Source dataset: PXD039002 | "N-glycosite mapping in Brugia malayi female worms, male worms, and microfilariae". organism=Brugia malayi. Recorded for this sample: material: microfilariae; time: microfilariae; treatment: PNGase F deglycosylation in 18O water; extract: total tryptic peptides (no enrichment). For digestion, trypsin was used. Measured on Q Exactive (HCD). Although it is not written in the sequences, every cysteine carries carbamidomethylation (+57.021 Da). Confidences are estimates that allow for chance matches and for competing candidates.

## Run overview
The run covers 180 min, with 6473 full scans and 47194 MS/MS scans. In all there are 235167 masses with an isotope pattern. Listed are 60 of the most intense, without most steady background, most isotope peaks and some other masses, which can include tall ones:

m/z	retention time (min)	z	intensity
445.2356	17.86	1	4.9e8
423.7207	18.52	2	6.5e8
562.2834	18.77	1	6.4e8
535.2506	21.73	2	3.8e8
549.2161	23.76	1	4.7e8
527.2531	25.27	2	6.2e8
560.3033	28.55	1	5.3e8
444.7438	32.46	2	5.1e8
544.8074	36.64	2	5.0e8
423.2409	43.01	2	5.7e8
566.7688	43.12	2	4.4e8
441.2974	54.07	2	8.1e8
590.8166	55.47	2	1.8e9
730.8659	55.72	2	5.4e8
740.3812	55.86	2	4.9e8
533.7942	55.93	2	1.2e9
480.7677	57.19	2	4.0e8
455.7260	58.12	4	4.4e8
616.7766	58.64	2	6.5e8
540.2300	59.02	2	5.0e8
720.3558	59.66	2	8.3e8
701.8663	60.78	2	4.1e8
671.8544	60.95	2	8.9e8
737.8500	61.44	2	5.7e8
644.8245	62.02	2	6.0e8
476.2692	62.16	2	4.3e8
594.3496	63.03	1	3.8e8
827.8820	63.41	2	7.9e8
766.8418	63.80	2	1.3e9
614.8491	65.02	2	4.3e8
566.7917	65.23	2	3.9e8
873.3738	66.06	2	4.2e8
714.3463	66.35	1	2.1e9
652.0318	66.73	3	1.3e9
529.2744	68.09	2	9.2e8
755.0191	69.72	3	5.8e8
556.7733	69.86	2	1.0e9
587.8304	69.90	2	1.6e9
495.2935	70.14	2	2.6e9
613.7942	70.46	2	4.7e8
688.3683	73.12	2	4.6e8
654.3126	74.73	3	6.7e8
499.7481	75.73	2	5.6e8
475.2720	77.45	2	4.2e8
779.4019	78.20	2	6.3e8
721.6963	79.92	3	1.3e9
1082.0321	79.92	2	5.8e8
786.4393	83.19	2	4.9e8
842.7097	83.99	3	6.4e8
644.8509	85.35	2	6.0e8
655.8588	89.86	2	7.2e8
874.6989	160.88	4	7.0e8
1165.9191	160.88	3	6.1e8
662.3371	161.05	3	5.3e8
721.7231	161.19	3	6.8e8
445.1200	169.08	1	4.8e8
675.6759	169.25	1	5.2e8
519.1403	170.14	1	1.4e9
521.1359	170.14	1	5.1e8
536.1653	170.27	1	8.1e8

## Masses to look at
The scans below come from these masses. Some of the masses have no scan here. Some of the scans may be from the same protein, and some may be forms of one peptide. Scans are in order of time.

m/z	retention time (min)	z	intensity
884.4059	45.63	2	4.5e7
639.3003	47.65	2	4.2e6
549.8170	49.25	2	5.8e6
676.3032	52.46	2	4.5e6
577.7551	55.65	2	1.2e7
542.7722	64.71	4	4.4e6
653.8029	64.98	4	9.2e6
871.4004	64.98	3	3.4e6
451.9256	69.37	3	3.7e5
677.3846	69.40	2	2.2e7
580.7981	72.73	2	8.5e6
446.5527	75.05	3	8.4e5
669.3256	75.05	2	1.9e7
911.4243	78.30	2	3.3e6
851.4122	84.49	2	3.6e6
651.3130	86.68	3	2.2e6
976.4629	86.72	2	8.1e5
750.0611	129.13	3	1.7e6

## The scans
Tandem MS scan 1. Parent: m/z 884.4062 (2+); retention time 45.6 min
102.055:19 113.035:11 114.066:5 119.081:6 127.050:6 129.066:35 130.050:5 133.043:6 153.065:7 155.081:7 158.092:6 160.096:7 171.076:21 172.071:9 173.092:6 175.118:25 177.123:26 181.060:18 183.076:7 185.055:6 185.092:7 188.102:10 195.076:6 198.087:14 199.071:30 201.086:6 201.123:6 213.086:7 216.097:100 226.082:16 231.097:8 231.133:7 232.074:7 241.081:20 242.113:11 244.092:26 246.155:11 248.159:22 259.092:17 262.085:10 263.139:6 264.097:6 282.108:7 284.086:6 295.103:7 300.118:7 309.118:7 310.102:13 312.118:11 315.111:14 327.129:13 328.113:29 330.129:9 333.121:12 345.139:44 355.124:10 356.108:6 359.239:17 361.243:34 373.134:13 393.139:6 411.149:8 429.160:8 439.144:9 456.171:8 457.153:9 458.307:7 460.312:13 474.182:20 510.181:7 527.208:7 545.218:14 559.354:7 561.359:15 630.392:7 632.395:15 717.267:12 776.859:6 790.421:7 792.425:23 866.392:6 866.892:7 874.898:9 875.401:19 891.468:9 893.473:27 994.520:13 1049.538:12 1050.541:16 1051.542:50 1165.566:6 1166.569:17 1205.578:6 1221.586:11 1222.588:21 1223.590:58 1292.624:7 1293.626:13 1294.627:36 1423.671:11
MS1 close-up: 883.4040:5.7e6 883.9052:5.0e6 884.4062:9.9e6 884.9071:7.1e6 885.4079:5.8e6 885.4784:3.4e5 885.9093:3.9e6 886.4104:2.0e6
Assigned peaks: -
Likeliest peptide: unknown

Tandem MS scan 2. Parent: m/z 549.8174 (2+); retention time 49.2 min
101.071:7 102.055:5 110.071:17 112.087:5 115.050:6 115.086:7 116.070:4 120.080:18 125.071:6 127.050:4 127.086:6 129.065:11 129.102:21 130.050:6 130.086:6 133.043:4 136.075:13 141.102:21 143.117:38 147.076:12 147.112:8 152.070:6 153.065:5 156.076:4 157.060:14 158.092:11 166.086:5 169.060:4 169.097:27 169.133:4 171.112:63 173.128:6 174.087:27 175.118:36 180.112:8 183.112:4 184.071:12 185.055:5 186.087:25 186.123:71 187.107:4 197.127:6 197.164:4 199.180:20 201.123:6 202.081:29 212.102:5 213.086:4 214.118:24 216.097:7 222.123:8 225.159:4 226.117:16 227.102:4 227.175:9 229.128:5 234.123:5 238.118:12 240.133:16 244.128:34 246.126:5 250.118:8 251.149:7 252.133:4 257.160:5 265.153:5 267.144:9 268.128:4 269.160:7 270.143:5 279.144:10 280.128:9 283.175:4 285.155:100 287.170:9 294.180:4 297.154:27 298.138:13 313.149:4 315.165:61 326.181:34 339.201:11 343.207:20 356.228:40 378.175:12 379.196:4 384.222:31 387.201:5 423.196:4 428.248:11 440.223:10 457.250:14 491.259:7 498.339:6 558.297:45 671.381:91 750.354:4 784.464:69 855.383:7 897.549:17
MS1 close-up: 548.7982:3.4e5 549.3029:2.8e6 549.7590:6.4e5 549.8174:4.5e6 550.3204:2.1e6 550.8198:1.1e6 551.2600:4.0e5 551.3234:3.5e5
Assigned peaks:
175.12: y1 +R
343.21: y3 +PA
457.25: y4 +N
558.30: y5 +T
671.38: y6 +I
784.46: y7 +I
897.55: y8 +L
202.08: b2 +NS
315.17: b3 +L
428.25: b4 +I
158.09: y1-17
229.13: y2-17
326.18: y3-17
440.22: y4-17
384.22: y7-17^2
184.07: b2-18
185.06: b2-17
297.15: b3-18
298.14: b3-17
174.09: a2
287.17: a3
313.15: internal-TNP
112.09: imm R-17
Likeliest peptide: NSLIITNPAR (high)
Protein: BMA-SAX-7, isoform i (Bma-sax-7, A0A1I9G775)

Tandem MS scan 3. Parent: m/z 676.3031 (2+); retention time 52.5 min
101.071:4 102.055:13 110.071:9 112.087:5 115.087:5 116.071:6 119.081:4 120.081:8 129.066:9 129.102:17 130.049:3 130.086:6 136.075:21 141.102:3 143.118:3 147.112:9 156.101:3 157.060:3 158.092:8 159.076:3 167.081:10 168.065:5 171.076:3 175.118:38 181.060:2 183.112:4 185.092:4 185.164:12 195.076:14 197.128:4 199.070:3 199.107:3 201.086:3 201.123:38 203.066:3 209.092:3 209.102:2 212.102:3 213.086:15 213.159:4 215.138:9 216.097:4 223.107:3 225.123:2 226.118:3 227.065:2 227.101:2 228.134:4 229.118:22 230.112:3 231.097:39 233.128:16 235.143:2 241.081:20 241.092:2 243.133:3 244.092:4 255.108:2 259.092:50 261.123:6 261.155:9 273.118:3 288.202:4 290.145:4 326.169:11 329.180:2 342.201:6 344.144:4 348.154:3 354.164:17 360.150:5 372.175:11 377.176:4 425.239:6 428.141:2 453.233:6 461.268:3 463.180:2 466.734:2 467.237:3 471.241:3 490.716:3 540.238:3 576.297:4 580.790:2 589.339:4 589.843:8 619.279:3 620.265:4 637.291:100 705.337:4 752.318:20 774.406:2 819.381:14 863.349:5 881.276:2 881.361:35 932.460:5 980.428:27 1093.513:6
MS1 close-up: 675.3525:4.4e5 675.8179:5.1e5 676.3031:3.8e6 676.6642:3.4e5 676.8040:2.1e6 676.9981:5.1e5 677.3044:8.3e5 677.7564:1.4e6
Assigned peaks:
175.12: y1 +R
290.15: y2 +D
377.18: y3 +S
540.24: y4 +Y
637.29: y5 +P
752.32: y6 +D
881.36: y7 +E
980.43: y8 +V
490.72: y8^2
1093.51: y9 +I
259.09: b2 +EE
372.18: b3 +I
471.24: b4 +V
158.09: y1-17
273.12: y2-17
360.15: y3-17
619.28: y5-18
620.27: y5-17
863.35: y7-18
241.08: b2-18
354.16: b3-18
453.23: b4-18
102.06: a1
231.10: a2
185.09: internal-DP-28
185.16: internal-IV-28
201.12: internal-VE-28
203.07: internal-SD
213.09: internal-DP
213.16: internal-IV
215.14: internal-EI-28
225.12: internal-EI-18
229.12: internal-VE
233.13: internal-PY-28
243.13: internal-EI
261.12: internal-PY
342.20: internal-EIV
344.14: internal-VED
348.15: internal-PYS
463.18: internal-DPYS
112.09: imm R-17
136.08: imm Y
Likeliest peptide: EEIVEDPYSDR (high)
Protein: BMA-SAX-7, isoform i (Bma-sax-7, A0A1I9G775)

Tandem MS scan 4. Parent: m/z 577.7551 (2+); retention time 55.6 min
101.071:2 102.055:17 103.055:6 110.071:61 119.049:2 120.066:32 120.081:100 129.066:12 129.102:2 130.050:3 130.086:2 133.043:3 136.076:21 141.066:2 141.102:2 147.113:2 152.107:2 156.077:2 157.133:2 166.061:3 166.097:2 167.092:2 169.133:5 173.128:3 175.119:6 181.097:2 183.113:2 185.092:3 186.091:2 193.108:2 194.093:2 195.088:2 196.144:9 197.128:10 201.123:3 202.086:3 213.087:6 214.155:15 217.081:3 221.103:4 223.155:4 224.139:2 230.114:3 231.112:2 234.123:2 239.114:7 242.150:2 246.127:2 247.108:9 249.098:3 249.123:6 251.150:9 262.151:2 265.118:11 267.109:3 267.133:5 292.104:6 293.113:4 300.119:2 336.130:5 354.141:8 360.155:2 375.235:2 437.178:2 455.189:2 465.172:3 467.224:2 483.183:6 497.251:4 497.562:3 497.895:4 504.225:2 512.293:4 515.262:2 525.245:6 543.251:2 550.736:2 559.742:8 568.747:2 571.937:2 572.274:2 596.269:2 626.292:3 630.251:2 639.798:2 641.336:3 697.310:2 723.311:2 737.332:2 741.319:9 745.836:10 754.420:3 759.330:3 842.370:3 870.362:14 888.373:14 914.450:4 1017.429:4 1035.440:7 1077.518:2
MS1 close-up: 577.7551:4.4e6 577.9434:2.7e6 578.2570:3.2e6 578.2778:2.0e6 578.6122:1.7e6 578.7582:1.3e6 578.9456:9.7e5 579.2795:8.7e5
Assigned peaks:
120.07: y1 +T
267.13: y2 +F
293.11: b2 +EY
543.25: b4 +IH
759.33: b6 +TD
888.37: b7 +E
1035.44: b8 +F
249.12: y2-18
504.23: y8-18^2
525.25: b4-18
626.29: b5-18
741.32: b6-18
870.36: b7-18
1017.43: b8-18
102.06: a1
265.12: a2
515.26: a4
568.75: prec-18^2
217.08: internal-TD
221.10: internal-HT-18
223.16: internal-IH-28
239.11: internal-HT
251.15: internal-IH
336.13: internal-HTD-18
354.14: internal-HTD
467.22: internal-IHTD
483.18: internal-HTDE
110.07: imm H
120.08: imm F
136.08: imm Y
Likeliest peptide: EYIHTDEFT (high)
Protein: Bm14735 (Bm14735, A0A0J9XRN6)
Another precursor seems to contribute: QIPDSNYCIEHLSR (3+), giving y1 175.12, b2 242.15, y2 262.15, y3 375.24, y4 512.29, y5 641.34, y6 754.42, y7 914.45, y8 1077.52

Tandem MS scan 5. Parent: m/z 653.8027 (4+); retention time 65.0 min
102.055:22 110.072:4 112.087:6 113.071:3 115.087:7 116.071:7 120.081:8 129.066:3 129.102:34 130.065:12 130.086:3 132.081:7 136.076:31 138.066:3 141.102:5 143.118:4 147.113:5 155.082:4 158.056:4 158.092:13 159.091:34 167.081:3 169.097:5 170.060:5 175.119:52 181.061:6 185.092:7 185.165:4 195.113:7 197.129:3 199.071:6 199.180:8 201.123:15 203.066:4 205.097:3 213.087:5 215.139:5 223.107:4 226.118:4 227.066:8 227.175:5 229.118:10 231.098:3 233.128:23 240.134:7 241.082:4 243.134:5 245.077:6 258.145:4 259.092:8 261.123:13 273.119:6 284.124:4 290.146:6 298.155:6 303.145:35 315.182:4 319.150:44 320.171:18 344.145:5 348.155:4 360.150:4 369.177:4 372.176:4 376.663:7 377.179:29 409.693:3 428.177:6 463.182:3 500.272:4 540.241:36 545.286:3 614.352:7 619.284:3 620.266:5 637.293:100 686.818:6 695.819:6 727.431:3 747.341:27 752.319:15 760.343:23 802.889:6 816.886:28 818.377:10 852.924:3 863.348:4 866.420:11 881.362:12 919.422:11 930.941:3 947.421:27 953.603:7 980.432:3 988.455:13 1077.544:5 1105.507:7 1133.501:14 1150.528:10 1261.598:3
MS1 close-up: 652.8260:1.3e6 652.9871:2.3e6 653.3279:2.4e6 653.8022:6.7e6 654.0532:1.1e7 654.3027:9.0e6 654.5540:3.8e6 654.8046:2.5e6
Relative to scan 3, this peptide measures about 1260.59 Da heavier. Shared peaks include that scan's y1, y2, y3, y4, y5, y6, y7 and y8.
Assigned peaks:
175.12: y1 +R
290.15: y2 +D
377.18: y3 +S
540.24: y4 +Y
637.29: y5 +P
319.15: y5^2
752.32: y6 +D
376.66: y6^2
881.36: y7 +E
980.43: y8 +V
320.17: b2 +YR
545.29: b5 +PAG
747.34: b7 +SD
818.38: b8 +A
409.69: b8^2
947.42: b9 +E
1133.50: b10 +W
1261.60: b11 +K
695.82: b12^2 +E
760.34: b13^2 +E
816.89: b14^2 +I
866.42: b15^2 +V
930.94: b16^2 +E
988.46: b17^2 +D
158.09: y1-17
273.12: y2-17
360.15: y3-17
619.28: y5-18
620.27: y5-17
863.35: y7-18
303.15: b2-17
686.82: b12-18^2
919.42: a9
1105.51: a10
129.07: internal-AG
141.10: internal-PA-28
169.10: internal-PA
185.09: internal-DP-28
201.12: internal-VE-28
203.07: internal-SD
213.09: internal-DP
215.14: internal-EI-28
226.12: internal-PAG
227.07: internal-ED-18
229.12: internal-VE
231.10: internal-EE-28
233.13: internal-PY-28
240.13: internal-KE-18
241.08: internal-EE-18
243.13: internal-EI
245.08: internal-ED
258.15: internal-KE
259.09: internal-EE
261.12: internal-PY
315.18: internal-WK
344.15: internal-VED
348.16: internal-PYS
372.18: internal-EEI
428.18: internal-PAGSD
463.18: internal-DPYS
500.27: internal-KEEI
102.06: imm E
112.09: imm R-17
136.08: imm Y
159.09: imm W
Likeliest peptide: YRPAGSDAEWKEEIVEDPYSDR (high)
Protein: BMA-SAX-7, isoform i (Bma-sax-7, A0A1I9G775)

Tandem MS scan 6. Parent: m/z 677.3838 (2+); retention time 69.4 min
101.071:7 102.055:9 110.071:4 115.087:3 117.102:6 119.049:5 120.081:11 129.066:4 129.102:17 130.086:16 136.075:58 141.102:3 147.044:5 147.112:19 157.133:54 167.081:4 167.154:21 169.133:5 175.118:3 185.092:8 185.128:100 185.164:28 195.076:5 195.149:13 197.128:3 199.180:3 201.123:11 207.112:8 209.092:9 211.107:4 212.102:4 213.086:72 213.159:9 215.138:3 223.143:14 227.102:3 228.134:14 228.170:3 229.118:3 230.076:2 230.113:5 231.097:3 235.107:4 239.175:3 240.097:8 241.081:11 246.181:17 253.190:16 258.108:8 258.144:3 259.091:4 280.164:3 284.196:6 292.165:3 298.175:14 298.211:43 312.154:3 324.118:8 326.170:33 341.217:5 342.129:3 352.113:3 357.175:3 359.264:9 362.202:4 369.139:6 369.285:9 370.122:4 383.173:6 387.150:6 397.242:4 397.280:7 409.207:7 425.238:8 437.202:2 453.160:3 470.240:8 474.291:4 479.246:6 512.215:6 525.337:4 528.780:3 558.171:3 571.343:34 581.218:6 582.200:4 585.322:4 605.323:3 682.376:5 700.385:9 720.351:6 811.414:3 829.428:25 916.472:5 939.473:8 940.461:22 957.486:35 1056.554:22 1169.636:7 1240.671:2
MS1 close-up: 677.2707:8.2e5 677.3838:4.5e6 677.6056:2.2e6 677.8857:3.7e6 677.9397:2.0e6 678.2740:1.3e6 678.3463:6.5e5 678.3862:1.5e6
Assigned peaks:
147.11: y1 +K
246.18: y2 +V
359.26: y3 +I
474.29: y4 +D
571.34: y5 +P
700.39: y6 +E
829.43: y7 +E
957.49: y8 +Q
479.25: y8^2
1056.55: y9 +V
528.78: y9^2
1169.64: y10 +L
585.32: y10^2
1240.67: y11 +A
185.13: b2 +IA
298.21: b3 +L
397.28: b4 +V
525.34: b5 +Q
129.10: y1-18
130.09: y1-17
228.17: y2-18
682.38: y6-18
811.41: y7-18
939.47: y8-18
940.46: y8-17
470.24: y8-18^2
157.13: a2
369.29: a4
185.09: internal-PD-28
185.16: internal-LV-28
201.12: internal-DI-28
209.09: internal-EP-18
213.09: internal-PD
213.16: internal-LV
227.10: internal-EP
228.13: internal-VQ
229.12: internal-DI
230.11: internal-QE-28
231.10: internal-EE-28
240.10: internal-QE-18
241.08: internal-EE-18
258.11: internal-QE
259.09: internal-EE
284.20: internal-ALV
324.12: internal-EPD-18
326.17: internal-PDI
341.22: internal-LVQ
342.13: internal-EPD
357.18: internal-VQE
369.14: internal-QEE-18
387.15: internal-QEE
425.24: internal-PDIV
101.07: imm Q
102.06: imm E
Likeliest peptide: IALVQEEPDIVK (high)
Protein: Bm2529 (Bm2529, A0A0J9Y8S4)

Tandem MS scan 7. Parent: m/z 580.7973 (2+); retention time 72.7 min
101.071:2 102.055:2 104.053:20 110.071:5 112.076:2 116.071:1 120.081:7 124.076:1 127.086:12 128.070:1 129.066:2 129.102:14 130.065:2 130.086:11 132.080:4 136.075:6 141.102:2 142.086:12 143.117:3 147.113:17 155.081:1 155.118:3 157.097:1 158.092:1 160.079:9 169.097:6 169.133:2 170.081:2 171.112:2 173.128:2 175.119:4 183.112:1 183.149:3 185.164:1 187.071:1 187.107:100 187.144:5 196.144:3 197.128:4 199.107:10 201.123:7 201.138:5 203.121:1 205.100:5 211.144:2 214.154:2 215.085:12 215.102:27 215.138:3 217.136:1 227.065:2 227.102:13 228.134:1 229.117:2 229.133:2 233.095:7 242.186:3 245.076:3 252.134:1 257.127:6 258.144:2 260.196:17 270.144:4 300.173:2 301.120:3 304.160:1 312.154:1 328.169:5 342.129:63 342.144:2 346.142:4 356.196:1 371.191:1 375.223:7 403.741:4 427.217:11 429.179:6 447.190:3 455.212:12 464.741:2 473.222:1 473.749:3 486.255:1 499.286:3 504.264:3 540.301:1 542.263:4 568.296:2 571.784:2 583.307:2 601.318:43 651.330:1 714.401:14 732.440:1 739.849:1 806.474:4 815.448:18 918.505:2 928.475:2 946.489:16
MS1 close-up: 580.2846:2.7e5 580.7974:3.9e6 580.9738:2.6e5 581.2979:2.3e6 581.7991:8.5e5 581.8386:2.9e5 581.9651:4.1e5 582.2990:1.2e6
Assigned peaks:
147.11: y1 +K
260.20: y2 +I
375.22: y3 +D
504.26: y4 +E
601.32: y5 +P
714.40: y6 +L
815.45: y7 +T
946.49: y8 +M
473.75: y8^2
215.10: b2 +DV
346.14: b3 +M
447.19: b4 +T
129.10: y1-18
130.09: y1-17
242.19: y2-18
486.26: y4-18
583.31: y5-18
928.48: y8-18
464.74: y8-18^2
429.18: b4-18
542.26: b5-18
187.11: a2
571.78: prec-18^2
183.15: internal-LP-28
187.14: internal-TL-28
197.13: internal-TL-18
199.11: internal-PE-28
201.12: internal-DI-28
205.10: internal-MT-28
211.14: internal-LP
215.09: internal-MT-18
215.14: internal-TL
227.07: internal-ED-18
227.10: internal-PE
229.12: internal-DI
233.10: internal-MT
245.08: internal-ED
342.13: internal-PED
455.21: internal-LPED
102.06: imm E
104.05: imm M
Likeliest peptide: DVMTLPEDIK (high)
Protein: BMA-SAX-7, isoform i (Bma-sax-7, A0A1I9G775)

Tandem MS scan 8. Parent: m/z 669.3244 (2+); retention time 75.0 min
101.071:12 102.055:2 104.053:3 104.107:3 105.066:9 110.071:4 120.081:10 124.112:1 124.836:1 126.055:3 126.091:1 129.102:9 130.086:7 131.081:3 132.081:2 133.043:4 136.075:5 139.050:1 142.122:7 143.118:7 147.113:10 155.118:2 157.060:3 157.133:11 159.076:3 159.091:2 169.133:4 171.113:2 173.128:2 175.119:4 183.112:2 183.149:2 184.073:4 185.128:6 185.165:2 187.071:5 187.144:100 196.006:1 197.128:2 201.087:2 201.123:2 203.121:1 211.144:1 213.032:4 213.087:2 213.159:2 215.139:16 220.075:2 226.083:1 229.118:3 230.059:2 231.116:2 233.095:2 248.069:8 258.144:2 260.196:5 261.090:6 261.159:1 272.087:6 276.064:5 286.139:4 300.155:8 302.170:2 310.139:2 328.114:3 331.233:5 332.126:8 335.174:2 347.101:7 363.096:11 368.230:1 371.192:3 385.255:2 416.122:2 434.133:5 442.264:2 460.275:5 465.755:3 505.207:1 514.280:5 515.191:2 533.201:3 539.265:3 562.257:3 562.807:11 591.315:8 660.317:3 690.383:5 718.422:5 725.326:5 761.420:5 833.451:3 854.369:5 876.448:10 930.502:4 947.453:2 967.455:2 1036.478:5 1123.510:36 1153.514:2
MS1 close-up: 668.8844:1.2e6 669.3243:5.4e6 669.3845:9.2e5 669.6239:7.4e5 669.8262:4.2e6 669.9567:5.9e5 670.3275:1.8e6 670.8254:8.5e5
Assigned peaks:
147.11: y1 +K
260.20: y2 +L
331.23: y3 +A
460.28: y4 +E
591.32: y5 +M
690.38: y6 +V
761.42: y7 +A
876.45: y8 +D
1036.48: y9 +C
1123.51: y10 +S
562.26: y10^2
215.14: b2 +TI
302.17: b3 +S
129.10: y1-18
130.09: y1-17
442.26: y4-18
197.13: b2-18
187.14: a2
660.32: prec-18^2
143.12: internal-AV-28
157.13: internal-AL-28
159.08: internal-DA-28
171.11: internal-AV
173.13: internal-IS-28
183.11: internal-IS-18
185.13: internal-AL
187.07: internal-DA
201.09: internal-EA
201.12: internal-IS
203.12: internal-VM-28
220.08: internal-SC-28
230.06: internal-SC-18
231.12: internal-VM
233.10: internal-ME-28
248.07: internal-SC
261.09: internal-ME
276.06: internal-CD
286.14: internal-DAV
332.13: internal-MEA
347.10: internal-CDA
363.10: internal-SCD
434.13: internal-SCDA
102.06: imm E
104.05: imm M
133.04: imm C(cam)
Likeliest peptide: TISCDAVMEALK (high)
Protein: Bm14735 (Bm14735, A0A0J9XRN6)

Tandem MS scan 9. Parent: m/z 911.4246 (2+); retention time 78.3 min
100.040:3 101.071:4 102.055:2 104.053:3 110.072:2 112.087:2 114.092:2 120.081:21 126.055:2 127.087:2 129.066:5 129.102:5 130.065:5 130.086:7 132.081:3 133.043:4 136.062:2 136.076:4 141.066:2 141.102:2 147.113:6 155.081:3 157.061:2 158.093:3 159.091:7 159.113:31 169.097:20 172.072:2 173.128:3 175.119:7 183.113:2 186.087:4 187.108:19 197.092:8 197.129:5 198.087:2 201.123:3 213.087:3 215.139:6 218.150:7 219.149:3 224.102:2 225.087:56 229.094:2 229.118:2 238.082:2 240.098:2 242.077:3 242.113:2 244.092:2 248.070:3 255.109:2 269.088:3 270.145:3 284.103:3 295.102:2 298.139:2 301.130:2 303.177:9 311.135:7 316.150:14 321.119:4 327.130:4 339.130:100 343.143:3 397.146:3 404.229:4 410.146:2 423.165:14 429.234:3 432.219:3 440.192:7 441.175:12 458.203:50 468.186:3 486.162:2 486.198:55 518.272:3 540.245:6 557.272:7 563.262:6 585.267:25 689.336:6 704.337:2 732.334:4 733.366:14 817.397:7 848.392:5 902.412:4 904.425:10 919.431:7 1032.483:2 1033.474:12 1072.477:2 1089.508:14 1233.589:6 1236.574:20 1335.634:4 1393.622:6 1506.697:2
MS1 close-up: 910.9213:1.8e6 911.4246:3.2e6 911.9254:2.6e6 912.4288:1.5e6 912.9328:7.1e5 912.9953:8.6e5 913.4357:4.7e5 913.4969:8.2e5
Assigned peaks:
175.12: y1 +R
303.18: y2 +Q
432.22: y3 +E
563.26: y4 +M
733.37: y6 +GL
848.39: y7 +D
919.43: y8 +A
1033.47: y9 +N
1233.59: y11 +SI
1393.62: y12 +C
1506.70: y13 +I
187.11: b2 +SV
316.15: b3 +E
429.23: b4 +I
158.09: y1-17
169.10: b2-18
298.14: b3-18
159.11: a2
244.09: internal-ADG
101.07: imm Q
102.06: imm E
104.05: imm M
112.09: imm R-17
133.04: imm C(cam)
Likeliest peptide: SVEICSINADGLMEQR (high)
Protein: BMA-SAX-7, isoform i (Bma-sax-7, A0A1I9G775)

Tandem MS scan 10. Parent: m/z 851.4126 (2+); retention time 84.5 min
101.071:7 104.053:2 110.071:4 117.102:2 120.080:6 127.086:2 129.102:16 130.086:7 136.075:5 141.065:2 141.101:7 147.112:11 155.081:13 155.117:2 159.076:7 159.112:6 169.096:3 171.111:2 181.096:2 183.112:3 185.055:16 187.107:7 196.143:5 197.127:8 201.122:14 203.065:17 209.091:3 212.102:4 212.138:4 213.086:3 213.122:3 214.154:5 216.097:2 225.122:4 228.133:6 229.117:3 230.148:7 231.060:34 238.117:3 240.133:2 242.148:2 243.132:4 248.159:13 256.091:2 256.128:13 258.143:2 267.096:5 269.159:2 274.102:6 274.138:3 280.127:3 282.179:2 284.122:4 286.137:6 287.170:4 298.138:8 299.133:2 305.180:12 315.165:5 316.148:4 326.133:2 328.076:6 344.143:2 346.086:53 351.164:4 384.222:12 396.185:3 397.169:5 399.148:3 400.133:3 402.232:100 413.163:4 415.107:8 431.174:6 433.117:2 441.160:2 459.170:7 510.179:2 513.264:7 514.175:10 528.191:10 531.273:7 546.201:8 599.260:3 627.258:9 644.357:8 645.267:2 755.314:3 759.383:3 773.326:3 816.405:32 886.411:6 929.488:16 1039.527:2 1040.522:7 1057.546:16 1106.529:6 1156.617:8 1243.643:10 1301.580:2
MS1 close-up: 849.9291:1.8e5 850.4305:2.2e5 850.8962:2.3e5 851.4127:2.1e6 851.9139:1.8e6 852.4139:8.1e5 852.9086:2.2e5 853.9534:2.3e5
Assigned peaks:
147.11: y1 +K
248.16: y2 +T
305.18: y3 +G
402.23: y4 +P
531.27: y5 +E
644.36: y6 +L
759.38: y7 +D
816.41: y8 +G
929.49: y9 +I
1057.55: y10 +Q
1156.62: y11 +V
1243.64: y12 +S
231.06: b2 +DD
346.09: b3 +D
459.17: b4 +L
546.20: b5 +S
645.27: b6 +V
773.33: b7 +Q
886.41: b8 +I
129.10: y1-18
130.09: y1-17
230.15: y2-18
287.17: y3-18
384.22: y4-18
513.26: y5-18
1039.53: y10-18
1040.52: y10-17
328.08: b3-18
441.16: b4-18
528.19: b5-18
627.26: b6-18
755.31: b7-18
203.07: a2
431.17: a4
127.09: internal-PG-28
141.07: internal-GT-18
155.08: internal-PG
159.08: internal-GT
159.11: internal-SV-28
169.10: internal-SV-18
171.11: internal-IG
183.11: internal-LS-18
187.11: internal-SV
201.12: internal-LS
214.15: internal-QI-28
225.12: internal-LE-18
228.13: internal-VQ
229.12: internal-DL
238.12: internal-PGT-18
242.15: internal-QI
243.13: internal-LE
256.13: internal-PGT
284.12: internal-EPG
286.14: internal-IGD
298.14: internal-DLS-18
315.17: internal-SVQ
316.15: internal-DLS
344.14: internal-DDL
101.07: imm Q
Likeliest peptide: DDDLSVQIGDLEPGTK (high)
Protein: BMA-SAX-7, isoform i (Bma-sax-7, A0A1I9G775)

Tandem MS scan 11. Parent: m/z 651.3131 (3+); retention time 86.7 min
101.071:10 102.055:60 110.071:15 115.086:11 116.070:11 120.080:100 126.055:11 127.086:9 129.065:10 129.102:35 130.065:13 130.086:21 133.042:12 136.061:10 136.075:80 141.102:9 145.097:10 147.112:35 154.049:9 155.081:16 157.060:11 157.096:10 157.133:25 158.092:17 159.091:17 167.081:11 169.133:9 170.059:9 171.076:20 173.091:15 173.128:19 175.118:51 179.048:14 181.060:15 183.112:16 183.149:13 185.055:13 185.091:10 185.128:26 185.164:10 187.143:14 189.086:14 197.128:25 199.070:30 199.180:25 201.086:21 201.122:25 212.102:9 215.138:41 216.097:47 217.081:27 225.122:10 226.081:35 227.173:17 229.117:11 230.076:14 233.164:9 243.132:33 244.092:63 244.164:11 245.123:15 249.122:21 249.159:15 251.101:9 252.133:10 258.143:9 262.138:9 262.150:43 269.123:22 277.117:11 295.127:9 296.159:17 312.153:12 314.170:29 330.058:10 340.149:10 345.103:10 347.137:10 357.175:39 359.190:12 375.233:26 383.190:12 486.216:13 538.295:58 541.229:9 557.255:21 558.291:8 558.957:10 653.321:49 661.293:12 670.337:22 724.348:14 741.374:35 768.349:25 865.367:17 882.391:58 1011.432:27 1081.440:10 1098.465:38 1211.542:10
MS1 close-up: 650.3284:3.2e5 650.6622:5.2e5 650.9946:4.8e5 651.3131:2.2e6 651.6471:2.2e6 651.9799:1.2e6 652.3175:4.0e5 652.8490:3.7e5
Assigned peaks:
175.12: y1 +R
262.15: y2 +S
375.23: y3 +I
538.30: y4 +Y
653.32: y5 +D
768.35: y6 +D
882.39: y7 +N
1011.43: y8 +E
1098.47: y9 +S
1211.54: y10 +L
244.09: b2 +NE
357.18: b3 +I
486.22: b4 +E
557.26: b5 +A
670.34: b6 +L
741.37: b7 +A
158.09: y1-17
245.12: y2-17
865.37: y7-17
1081.44: y9-17
226.08: b2-18
340.15: b3-17
724.35: b7-17
216.10: a2
296.16: internal-IEA-18
314.17: internal-IEA
345.10: internal-NDD
102.06: imm E
136.08: imm Y
Likeliest peptide: NEIEALALSENDDYISR (high)
Protein: Nitrilase and fragile histidine triad fusion protein NitFhit (bma-nft-1, A0A0J9Y2F3)

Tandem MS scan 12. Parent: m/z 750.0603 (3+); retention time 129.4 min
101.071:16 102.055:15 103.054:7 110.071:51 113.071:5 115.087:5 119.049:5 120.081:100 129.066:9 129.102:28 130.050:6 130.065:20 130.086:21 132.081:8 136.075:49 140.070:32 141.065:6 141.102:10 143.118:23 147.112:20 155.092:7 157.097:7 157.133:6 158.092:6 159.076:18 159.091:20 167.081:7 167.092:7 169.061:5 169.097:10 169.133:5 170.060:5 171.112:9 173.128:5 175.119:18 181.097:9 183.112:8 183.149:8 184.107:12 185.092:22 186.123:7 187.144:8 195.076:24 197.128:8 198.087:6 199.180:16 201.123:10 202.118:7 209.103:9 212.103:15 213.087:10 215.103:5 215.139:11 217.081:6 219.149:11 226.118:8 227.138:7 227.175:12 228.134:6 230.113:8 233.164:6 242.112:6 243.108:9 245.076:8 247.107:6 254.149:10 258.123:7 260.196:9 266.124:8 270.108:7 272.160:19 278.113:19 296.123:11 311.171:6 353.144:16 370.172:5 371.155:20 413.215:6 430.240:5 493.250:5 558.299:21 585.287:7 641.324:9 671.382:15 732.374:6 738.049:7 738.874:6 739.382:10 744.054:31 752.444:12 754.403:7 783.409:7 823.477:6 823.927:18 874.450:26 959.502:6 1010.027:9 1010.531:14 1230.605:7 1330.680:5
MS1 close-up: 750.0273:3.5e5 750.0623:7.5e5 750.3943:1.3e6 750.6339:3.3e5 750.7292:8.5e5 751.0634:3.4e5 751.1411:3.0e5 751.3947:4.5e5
Assigned peaks:
147.11: y1 +K
260.20: y2 +L
187.14: y3^2 +L
752.44: y6 +HQN
823.48: y7 +A
558.30: y9^2 +EY
1230.61: y10 +D
738.87: y12^2 +FV
823.93: y14^2 +GL
874.45: y15^2 +T
959.50: y17^2 +GL
1010.03: y18^2 +T
230.11: b2 +QT
129.10: y1-18
130.09: y1-17
212.10: b2-18
213.09: b2-17
370.17: b4-18
371.16: b4-17
585.29: b6-17
641.32: b7-18
754.40: b8-18
101.07: a1
202.12: a2
744.05: prec-18^3
141.07: internal-TG-18
143.12: internal-GL-28
159.08: internal-TG
171.11: internal-GL
197.13: internal-LT-18
199.18: internal-LL-28
209.10: internal-AH
215.10: internal-VD
215.14: internal-LT
217.08: internal-DE-28
227.18: internal-LL
228.13: internal-NL
243.11: internal-QN
245.08: internal-DE
254.15: internal-TGL-18
266.12: internal-HQ
272.16: internal-TGL
493.25: internal-HQNL
102.06: imm E
110.07: imm H
120.08: imm F
136.08: imm Y
739.38: y12^2+i
1010.53: y18^2+i
Likeliest peptide: QTTGLTGLFVDEYAHQNLLK (high)
Protein: Bm2529 (Bm2529, A0A0J9Y8S4)

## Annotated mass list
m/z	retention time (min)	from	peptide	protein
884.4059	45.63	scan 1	unknown	-
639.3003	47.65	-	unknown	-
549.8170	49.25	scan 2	NSLIITNPAR	Bma-sax-7
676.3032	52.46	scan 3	EEIVEDPYSDR	Bma-sax-7
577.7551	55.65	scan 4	EYIHTDEFT	Bm14735 (A0A0J9XRN6)
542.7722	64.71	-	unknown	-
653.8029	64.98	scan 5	YRPAGSDAEWKEEIVEDPYSDR	Bma-sax-7
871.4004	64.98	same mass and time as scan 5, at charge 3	YRPAGSDAEWKEEIVEDPYSDR	Bma-sax-7
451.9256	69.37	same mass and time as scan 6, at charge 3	IALVQEEPDIVK	Bm2529 (A0A0J9Y8S4)
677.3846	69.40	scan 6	IALVQEEPDIVK	Bm2529 (A0A0J9Y8S4)
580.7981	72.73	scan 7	DVMTLPEDIK	Bma-sax-7
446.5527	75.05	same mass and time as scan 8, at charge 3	TISCDAVMEALK	Bm14735 (A0A0J9XRN6)
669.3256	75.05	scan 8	TISCDAVMEALK	Bm14735 (A0A0J9XRN6)
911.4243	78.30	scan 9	SVEICSINADGLMEQR	Bma-sax-7
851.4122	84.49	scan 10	DDDLSVQIGDLEPGTK	Bma-sax-7
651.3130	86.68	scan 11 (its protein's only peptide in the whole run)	NEIEALALSENDDYISR	bma-nft-1 (rests on one peptide)
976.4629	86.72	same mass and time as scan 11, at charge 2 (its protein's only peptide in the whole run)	NEIEALALSENDDYISR	bma-nft-1 (rests on one peptide)
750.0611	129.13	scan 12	QTTGLTGLFVDEYAHQNLLK	Bm2529 (A0A0J9Y8S4)

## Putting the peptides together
- Scans 2, 3, 5, 7, 9 and 10: 6 peptides of BMA-SAX-7, isoform i (Bma-sax-7, A0A1I9G775). These scans cover residues 450-459, 645-666, 886-901, 946-955 and 1015-1030 of its 1192 residues.
- Scans 4 and 8: 2 peptides of Bm14735 (Bm14735, A0A0J9XRN6). These scans cover residues 72-83 and 87-95 of its 95 residues.
- Scans 6 and 12: 2 peptides of Bm2529 (Bm2529, A0A0J9Y8S4). These scans cover residues 55-74 and 104-115 of its 165 residues.